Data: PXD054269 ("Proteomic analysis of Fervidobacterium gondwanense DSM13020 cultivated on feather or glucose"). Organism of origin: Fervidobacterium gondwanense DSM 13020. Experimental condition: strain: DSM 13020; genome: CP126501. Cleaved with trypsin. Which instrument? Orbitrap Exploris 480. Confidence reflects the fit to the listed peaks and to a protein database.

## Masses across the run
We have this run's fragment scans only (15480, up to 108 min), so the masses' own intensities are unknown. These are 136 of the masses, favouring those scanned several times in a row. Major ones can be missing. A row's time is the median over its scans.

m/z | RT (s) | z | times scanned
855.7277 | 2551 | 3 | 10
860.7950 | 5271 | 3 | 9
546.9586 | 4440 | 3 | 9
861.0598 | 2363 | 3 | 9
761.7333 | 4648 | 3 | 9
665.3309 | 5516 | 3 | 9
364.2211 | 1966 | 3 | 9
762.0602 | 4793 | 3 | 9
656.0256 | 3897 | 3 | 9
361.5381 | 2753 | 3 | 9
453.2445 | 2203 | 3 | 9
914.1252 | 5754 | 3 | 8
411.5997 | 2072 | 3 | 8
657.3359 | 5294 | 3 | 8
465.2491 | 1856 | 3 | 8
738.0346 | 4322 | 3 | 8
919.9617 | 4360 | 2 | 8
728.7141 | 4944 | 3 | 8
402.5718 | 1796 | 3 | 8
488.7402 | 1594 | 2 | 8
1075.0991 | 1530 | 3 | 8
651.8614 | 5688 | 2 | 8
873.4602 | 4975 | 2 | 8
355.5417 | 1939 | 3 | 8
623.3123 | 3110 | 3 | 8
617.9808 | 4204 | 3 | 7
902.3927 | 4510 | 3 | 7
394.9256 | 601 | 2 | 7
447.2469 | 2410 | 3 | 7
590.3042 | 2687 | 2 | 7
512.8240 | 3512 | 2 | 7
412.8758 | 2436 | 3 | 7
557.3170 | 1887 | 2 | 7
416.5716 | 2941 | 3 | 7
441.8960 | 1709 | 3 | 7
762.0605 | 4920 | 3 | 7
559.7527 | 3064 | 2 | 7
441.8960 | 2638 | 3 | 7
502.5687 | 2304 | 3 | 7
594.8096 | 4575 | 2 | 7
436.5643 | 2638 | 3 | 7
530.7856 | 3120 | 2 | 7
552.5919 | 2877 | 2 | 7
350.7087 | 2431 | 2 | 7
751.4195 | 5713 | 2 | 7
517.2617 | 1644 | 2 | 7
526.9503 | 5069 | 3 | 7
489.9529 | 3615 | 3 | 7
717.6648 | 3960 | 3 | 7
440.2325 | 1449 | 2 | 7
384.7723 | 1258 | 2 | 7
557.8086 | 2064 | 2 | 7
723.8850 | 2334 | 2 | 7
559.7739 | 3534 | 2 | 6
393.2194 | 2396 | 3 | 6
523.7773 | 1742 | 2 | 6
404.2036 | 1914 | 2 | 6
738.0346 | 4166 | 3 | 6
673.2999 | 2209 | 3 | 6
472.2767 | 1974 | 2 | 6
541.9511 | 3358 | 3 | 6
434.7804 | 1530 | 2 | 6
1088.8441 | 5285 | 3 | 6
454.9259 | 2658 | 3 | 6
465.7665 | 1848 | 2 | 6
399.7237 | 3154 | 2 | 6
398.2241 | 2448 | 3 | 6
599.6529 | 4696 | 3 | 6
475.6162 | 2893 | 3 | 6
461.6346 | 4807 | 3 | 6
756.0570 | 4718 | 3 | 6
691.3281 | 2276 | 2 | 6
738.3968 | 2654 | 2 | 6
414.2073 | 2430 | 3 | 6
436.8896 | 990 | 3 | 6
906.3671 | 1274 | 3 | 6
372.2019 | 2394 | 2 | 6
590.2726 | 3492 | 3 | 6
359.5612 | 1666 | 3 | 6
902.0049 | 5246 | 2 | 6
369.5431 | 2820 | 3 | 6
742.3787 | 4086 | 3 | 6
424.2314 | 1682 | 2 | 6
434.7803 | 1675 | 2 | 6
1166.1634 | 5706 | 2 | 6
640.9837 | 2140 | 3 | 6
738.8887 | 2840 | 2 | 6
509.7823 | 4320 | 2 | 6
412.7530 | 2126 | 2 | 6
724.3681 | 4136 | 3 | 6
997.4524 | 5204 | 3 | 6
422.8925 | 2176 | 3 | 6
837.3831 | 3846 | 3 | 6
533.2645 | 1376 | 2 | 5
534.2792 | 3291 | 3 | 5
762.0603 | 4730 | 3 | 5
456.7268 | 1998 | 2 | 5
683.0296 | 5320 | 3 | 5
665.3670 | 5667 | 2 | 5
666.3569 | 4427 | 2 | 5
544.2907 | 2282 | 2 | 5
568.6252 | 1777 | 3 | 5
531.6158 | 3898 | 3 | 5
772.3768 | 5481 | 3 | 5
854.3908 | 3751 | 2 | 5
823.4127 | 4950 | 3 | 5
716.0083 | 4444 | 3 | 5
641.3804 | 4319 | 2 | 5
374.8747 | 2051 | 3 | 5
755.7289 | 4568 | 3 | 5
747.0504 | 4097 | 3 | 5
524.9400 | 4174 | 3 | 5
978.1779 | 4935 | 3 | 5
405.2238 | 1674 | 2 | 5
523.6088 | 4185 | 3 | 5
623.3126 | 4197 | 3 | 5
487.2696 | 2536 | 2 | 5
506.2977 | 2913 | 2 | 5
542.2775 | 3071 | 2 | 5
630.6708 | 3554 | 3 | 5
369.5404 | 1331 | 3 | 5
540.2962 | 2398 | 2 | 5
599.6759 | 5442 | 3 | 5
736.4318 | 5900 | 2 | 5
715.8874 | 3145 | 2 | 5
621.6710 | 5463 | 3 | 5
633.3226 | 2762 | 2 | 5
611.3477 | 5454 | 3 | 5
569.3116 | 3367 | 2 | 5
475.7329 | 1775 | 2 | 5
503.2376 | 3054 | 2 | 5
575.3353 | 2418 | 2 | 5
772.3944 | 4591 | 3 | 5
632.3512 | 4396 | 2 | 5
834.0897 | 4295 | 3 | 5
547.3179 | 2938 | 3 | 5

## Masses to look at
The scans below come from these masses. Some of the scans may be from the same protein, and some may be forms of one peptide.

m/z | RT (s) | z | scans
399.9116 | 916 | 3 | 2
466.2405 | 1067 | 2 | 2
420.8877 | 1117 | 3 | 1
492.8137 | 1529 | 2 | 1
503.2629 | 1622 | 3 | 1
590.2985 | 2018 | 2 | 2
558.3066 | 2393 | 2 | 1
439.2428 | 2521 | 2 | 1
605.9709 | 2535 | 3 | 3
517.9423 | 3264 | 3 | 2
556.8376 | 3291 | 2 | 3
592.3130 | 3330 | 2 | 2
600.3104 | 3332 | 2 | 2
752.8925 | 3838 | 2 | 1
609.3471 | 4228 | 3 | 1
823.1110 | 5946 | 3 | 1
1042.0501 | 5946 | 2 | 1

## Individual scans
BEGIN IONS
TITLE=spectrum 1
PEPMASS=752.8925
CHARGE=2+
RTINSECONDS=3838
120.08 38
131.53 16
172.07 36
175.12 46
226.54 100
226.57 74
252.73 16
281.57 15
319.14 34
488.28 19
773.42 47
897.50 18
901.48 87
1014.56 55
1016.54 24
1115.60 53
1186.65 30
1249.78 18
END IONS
Ranked matches:
  GNFATIQGDIVVDR (confidence 99%)
From: Probable 2,3-bisphosphoglycerate-independent phosphoglycerate mutase (apgM, A0A1M7T5P0)
Fragment matches: imm(F) 120.08, b2 172.07, y1 175.12, b3 319.14, y4 488.28, y7 773.42, y8 901.48, y9 1014.56, y10 1115.60, y11 1186.65

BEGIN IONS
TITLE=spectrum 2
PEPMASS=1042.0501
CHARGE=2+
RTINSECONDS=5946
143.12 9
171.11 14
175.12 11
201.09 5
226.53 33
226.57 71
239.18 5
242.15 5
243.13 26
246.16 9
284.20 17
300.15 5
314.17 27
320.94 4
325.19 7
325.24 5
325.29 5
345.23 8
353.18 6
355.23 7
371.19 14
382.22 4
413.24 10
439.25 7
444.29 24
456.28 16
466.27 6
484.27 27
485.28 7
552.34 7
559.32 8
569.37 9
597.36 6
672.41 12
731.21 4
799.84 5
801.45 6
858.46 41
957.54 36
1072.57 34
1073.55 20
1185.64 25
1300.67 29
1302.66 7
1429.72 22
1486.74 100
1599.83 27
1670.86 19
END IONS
Ranked matches:
  GILEALGEDIDVGELDVVAR (confidence 99%)
From: Probable 2,3-bisphosphoglycerate-independent phosphoglycerate mutase (apgM, A0A1M7T5P0)
Fragment matches: a2 143.12, b2 171.11, y1 175.12, int EA 201.09, int ALG 242.15, int LE 243.13, y2 246.16, b3 284.20, int LGE 300.15, int LEA 314.17, y3 345.23, int EALG 371.19, b4 413.24, y4 444.29, a5 456.28, b5-H2O 466.27, b5 484.27, y5 559.32, a6 569.37, b6 597.36, y6 672.41, y7 801.45, y8 858.46, y9 957.54, y10 1072.57, y11 1185.64, y12 1300.67, y13 1429.72, y14 1486.74, y15 1599.83, y16 1670.86

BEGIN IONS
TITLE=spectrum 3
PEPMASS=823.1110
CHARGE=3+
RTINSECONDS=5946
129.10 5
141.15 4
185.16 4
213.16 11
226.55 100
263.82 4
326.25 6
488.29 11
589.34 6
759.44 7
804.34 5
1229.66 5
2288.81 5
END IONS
Ranked matches:
  IVLLVMDGIGDLPNEEGLTPLMK (confidence 60%)
From: Probable 2,3-bisphosphoglycerate-independent phosphoglycerate mutase (apgM, A0A1M7T5P0), if the peptide is right
Fragment matches: y1-H2O 129.10, a2 185.16, b2 213.16, b3 326.25, y4 488.29, y5 589.34

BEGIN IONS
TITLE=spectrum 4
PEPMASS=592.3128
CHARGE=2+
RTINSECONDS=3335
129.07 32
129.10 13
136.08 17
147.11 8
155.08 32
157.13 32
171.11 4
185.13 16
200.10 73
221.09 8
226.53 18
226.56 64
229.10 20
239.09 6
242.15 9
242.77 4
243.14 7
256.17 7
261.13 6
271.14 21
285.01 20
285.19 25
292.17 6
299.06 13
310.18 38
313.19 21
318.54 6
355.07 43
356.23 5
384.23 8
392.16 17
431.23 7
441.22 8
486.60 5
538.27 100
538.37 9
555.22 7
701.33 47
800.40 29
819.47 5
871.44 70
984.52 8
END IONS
Ranked matches:
  AGAIAVYPMYK (confidence 99%)
From: Probable 2,3-bisphosphoglycerate-independent phosphoglycerate mutase (apgM, A0A1M7T5P0)
Fragment matches: b2 129.07, y1-H2O 129.10, imm(Y) 136.08, y1 147.11, int AI-CO 157.13, int AV 171.11, int AI 185.13, b3 200.10, int PM 229.10, int GAI 242.15, int AIA 256.17, a4 285.19, y2-H2O 292.17, y2 310.18, b4 313.19, a5 356.23, b5 384.23, int YPM 392.16, int AVYP 431.23, y3 441.22, y4 538.27, y5 701.33, y6 800.40, y7 871.44, y8 984.52

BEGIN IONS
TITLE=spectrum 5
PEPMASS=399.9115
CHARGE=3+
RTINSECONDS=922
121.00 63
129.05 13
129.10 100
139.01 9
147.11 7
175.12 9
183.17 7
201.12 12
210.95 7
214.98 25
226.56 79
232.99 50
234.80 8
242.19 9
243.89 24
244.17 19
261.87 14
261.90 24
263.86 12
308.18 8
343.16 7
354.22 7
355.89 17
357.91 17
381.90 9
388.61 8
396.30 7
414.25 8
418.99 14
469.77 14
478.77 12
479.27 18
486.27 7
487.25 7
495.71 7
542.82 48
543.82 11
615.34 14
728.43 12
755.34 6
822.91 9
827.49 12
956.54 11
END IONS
Ranked matches:
  IKEVLKDQPK (confidence 99%)
From: Probable 2,3-bisphosphoglycerate-independent phosphoglycerate mutase (apgM, A0A1M7T5P0)
Fragment matches: y1-H2O 129.10, y1 147.11, b2 242.19, y2 244.17, y5^2+ 308.18, y7^2+ 414.25, y8-H2O^2+ 469.77, y8^2+ 478.77, y4 487.25, y9^2+ 542.82, y5 615.34, y6 728.43, y7 827.49, y8 956.54

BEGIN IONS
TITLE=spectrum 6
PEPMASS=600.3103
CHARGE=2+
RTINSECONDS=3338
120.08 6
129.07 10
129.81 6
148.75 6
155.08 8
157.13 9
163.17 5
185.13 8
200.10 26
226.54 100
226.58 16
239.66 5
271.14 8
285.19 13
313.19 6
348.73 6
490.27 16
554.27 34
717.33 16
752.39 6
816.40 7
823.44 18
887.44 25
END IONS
Compared with scan 4, this peptide measures about 15.99 Da heavier. Shared peaks include scan 4's b2, b3 and b4. Shifted by that mass: scan 4's y4 to 554.27, y5 to 717.33, y6 to 816.40, y7 to 887.44.
Ranked matches:
  AGAIAVYPM(+15.99)YK (confidence 99%)
From: Probable 2,3-bisphosphoglycerate-independent phosphoglycerate mutase (apgM, A0A1M7T5P0)
Fragment matches: b2 129.07, b3 200.10, a4 285.19, b4 313.19, y4-CH4SO 490.27, y4 554.27, y5 717.33, y6 816.40, y7-CH4SO 823.44, y7 887.44

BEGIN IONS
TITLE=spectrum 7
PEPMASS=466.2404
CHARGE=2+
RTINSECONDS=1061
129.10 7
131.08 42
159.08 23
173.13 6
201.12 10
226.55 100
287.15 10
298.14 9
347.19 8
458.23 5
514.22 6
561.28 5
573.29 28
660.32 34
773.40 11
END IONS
Ranked matches:
  SALSPEAEK (confidence 99%)
From: Probable 2,3-bisphosphoglycerate-independent phosphoglycerate mutase (apgM, A0A1M7T5P0)
Fragment matches: y1-H2O 129.10, a2 131.08, b2 159.08, int LS-CO 173.13, int LS 201.12, y5^2+ 287.15, int PEA 298.14, y3 347.19, y4-H2O 458.23, y5 573.29, y6 660.32, y7 773.40

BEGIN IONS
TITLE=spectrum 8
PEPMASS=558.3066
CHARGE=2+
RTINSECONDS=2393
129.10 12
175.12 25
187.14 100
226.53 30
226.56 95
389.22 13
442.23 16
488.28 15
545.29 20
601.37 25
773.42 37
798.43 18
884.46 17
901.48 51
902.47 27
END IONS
Against scan 1, this peptide measures about 389.17 Da lighter. Recurring here: scan 1's y1, y4, y7 and y8.
Ranked matches:
  TIQGDIVVDR (confidence 99%)
From: Probable 2,3-bisphosphoglycerate-independent phosphoglycerate mutase (apgM, A0A1M7T5P0)
Fragment matches: y1 175.12, a2 187.14, y3 389.22, y8-H2O^2+ 442.23, y4 488.28, y5 601.37, y7 773.42, y8 901.48

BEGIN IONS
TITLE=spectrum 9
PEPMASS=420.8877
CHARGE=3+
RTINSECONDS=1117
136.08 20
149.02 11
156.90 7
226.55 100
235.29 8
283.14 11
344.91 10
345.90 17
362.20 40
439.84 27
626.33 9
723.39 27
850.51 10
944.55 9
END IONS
Ranked matches:
  VQFYPGKEHR (confidence 60%)
From: Probable 2,3-bisphosphoglycerate-independent phosphoglycerate mutase (apgM, A0A1M7T5P0), if the peptide is right
Fragment matches: imm(Y) 136.08, y6^2+ 362.20, y5 626.33, y6 723.39

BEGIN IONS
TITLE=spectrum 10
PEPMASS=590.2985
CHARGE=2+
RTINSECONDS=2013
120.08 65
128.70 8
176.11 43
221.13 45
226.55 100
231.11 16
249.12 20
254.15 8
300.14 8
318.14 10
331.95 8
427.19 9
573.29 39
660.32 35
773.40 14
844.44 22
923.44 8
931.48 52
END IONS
Against scan 7, the neutral mass is about 248.12 Da heavier. The peaks in common include scan 7's y5, y6 and y7.
Ranked matches:
  FTSALSPEAEK (confidence 99%)
From: Probable 2,3-bisphosphoglycerate-independent phosphoglycerate mutase (apgM, A0A1M7T5P0)
Fragment matches: imm(F) 120.08, a2 221.13, b2-H2O 231.11, b2 249.12, b3-H2O 318.14, y5 573.29, y6 660.32, y7 773.40, y8 844.44, y9 931.48

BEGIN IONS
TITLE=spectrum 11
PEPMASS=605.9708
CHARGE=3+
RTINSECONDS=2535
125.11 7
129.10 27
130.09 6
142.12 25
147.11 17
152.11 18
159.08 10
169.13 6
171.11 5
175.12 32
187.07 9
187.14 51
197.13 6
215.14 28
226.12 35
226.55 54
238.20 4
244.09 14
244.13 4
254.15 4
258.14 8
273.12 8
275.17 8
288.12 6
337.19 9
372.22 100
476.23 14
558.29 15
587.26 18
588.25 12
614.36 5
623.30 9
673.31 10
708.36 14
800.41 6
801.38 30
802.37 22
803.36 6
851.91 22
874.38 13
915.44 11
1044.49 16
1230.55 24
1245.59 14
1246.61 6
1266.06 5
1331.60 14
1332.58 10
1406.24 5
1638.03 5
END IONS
Ranked matches:
  LTGEGLSDKIEDADPQK (confidence 99%)
From: Probable 2,3-bisphosphoglycerate-independent phosphoglycerate mutase (apgM, A0A1M7T5P0)
Fragment matches: y1-H2O 129.10, y1-NH3 130.09, y1 147.11, int TG 159.08, int GL 171.11, int GE 187.07, a2 187.14, b2-H2O 197.13, b2 215.14, int PQ 226.12, int GEG 244.09, y4^2+ 244.13, b3-H2O 254.15, y2-NH3 258.14, y2 275.17, int TGE 288.12, y3 372.22, y5 558.29, y11^2+ 623.30, y6 673.31, y13^2+ 708.36, y15^2+ 801.38, y16^2+ 851.91, y8 915.44, y11 1245.59

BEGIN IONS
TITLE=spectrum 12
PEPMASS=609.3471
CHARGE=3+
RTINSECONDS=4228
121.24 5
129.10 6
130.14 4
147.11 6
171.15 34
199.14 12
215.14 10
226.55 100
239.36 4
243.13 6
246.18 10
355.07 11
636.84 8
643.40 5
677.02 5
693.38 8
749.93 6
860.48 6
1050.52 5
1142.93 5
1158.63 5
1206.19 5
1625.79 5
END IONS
Ranked matches:
  VVEILNANIKEIEDVK (confidence 99%)
From: Probable 2,3-bisphosphoglycerate-independent phosphoglycerate mutase (apgM, A0A1M7T5P0)
Fragment matches: y1-H2O 129.10, y1 147.11, a2 171.15, b2 199.14, y2 246.18, y11^2+ 636.84, y12^2+ 693.38, y13^2+ 749.93, y7 860.48, y10 1158.63

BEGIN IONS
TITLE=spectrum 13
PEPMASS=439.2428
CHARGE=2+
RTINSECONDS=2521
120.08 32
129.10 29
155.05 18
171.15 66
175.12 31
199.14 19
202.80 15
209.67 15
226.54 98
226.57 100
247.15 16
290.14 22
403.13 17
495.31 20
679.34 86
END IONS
Ranked matches:
  VVFIEDR (confidence 90%)
From: Beta-1,4-mannooligosaccharide/beta-1,4-mannosyl-N-acetylglucosamine phosphorylase (SAMN02745226_00408, A0A1M7S0L5)
Fragment matches: imm(F) 120.08, a2 171.15, y1 175.12, b2 199.14, int VF 247.15, y2 290.14, y5 679.34

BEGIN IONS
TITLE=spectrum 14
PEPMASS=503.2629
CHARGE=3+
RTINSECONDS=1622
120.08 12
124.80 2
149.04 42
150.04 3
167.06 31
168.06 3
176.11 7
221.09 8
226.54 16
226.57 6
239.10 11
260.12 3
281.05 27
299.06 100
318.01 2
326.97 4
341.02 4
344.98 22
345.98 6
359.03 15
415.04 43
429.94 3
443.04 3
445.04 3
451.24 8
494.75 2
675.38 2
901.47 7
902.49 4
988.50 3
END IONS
Ranked matches:
  FTSALSPEAEKTAR (confidence 60%)
From: Probable 2,3-bisphosphoglycerate-independent phosphoglycerate mutase (apgM, A0A1M7T5P0), if the peptide is right
Fragment matches: imm(F) 120.08, y8^2+ 451.24, y9^2+ 494.75, y6 675.38, y8 901.47, y9 988.50

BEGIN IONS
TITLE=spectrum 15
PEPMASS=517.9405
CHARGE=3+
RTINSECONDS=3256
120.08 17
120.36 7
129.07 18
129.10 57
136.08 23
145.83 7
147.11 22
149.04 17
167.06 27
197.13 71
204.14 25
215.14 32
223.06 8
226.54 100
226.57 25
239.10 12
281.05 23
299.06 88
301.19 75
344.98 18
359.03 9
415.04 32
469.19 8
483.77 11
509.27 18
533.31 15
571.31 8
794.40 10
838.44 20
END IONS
Ranked matches:
  EIEDVKVQFYPGK (confidence 99%)
From: Probable 2,3-bisphosphoglycerate-independent phosphoglycerate mutase (apgM, A0A1M7T5P0)
Fragment matches: imm(F) 120.08, y1-H2O 129.10, imm(Y) 136.08, y1 147.11, y2 204.14, a2 215.14, y3 301.19, b4-H2O 469.19, y8^2+ 483.77, y9^2+ 533.31, y7 838.44

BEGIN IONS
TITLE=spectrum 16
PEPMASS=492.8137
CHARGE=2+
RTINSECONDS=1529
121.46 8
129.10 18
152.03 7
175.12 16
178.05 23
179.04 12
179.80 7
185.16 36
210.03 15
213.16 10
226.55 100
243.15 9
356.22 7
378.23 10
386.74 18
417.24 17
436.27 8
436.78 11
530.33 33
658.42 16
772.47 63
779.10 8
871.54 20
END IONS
Ranked matches:
  IVNKLLER (confidence 99%)
From: Probable 2,3-bisphosphoglycerate-independent phosphoglycerate mutase (apgM, A0A1M7T5P0)
Fragment matches: y1 175.12, a2 185.16, b2 213.16, int NK 243.15, y6-NH3^2+ 378.23, y6^2+ 386.74, y3 417.24, y7^2+ 436.27, y4 530.33, y5 658.42, y6 772.47, y7 871.54

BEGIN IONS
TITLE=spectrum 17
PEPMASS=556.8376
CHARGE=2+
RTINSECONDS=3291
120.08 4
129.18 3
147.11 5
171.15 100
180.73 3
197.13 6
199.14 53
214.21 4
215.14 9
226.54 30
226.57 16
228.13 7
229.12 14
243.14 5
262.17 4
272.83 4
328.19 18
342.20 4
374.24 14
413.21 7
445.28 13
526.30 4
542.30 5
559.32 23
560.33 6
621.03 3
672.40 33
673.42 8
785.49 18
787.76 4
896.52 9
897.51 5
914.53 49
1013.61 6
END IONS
Against scan 12, the neutral mass is about 713.36 Da lighter. The peaks in common include scan 12's b2 and y1. Shifted by that mass: scan 12's y10 to 445.28 (y4 here).
Ranked matches:
  VVEILNANIK (confidence 99%)
From: Probable 2,3-bisphosphoglycerate-independent phosphoglycerate mutase (apgM, A0A1M7T5P0)
Fragment matches: y1 147.11, a2 171.15, b2 199.14, int EI-CO 215.14, int LN 228.13, int VE 229.12, int EI 243.14, b3 328.19, int VEI 342.20, y3 374.24, int LNAN 413.21, y4 445.28, y5-NH3 542.30, y5 559.32, y6 672.40, y7 785.49, y8-H2O 896.52, y8-NH3 897.51, y8 914.53, y9 1013.61

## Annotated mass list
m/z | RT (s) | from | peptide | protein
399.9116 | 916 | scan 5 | IKEVLKDQPK | apgM
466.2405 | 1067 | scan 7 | SALSPEAEK | apgM
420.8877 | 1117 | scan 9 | VQFYPGKEHR (uncertain) | apgM, if the peptide is right
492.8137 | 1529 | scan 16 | IVNKLLER | apgM
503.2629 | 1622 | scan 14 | FTSALSPEAEKTAR (uncertain) | apgM, if the peptide is right
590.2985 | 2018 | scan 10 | FTSALSPEAEK | apgM
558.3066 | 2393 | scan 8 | TIQGDIVVDR | apgM
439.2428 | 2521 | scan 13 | VVFIEDR | Beta-1,4-mannooligosaccharide/beta-1,4-mannosyl-N-acetylglucosamine phosphorylase (A0A1M7S0L5)
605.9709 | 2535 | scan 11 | LTGEGLSDKIEDADPQK | apgM
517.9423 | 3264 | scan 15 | EIEDVKVQFYPGK | apgM
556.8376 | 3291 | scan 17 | VVEILNANIK | apgM
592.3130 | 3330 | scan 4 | AGAIAVYPMYK | apgM
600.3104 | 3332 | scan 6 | AGAIAVYPM(+15.99)YK | apgM
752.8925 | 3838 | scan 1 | GNFATIQGDIVVDR | apgM
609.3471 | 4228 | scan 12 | VVEILNANIKEIEDVK | apgM
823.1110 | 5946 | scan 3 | IVLLVMDGIGDLPNEEGLTPLMK (uncertain) | apgM, if the peptide is right
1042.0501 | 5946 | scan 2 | GILEALGEDIDVGELDVVAR | apgM

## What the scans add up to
- Scans 1, 2, 4, 5, 6, 7, 8, 10, 11, 12, 15, 16 and 17: 12 peptides of Probable 2,3-bisphosphoglycerate-independent phosphoglycerate mutase (apgM, A0A1M7T5P0). These scans cover residues 91-124, 137-159, 167-183, 190-200, 204-221 and 247-257 of its 403 residues. Scans 3, 9 and 14 may belong here too.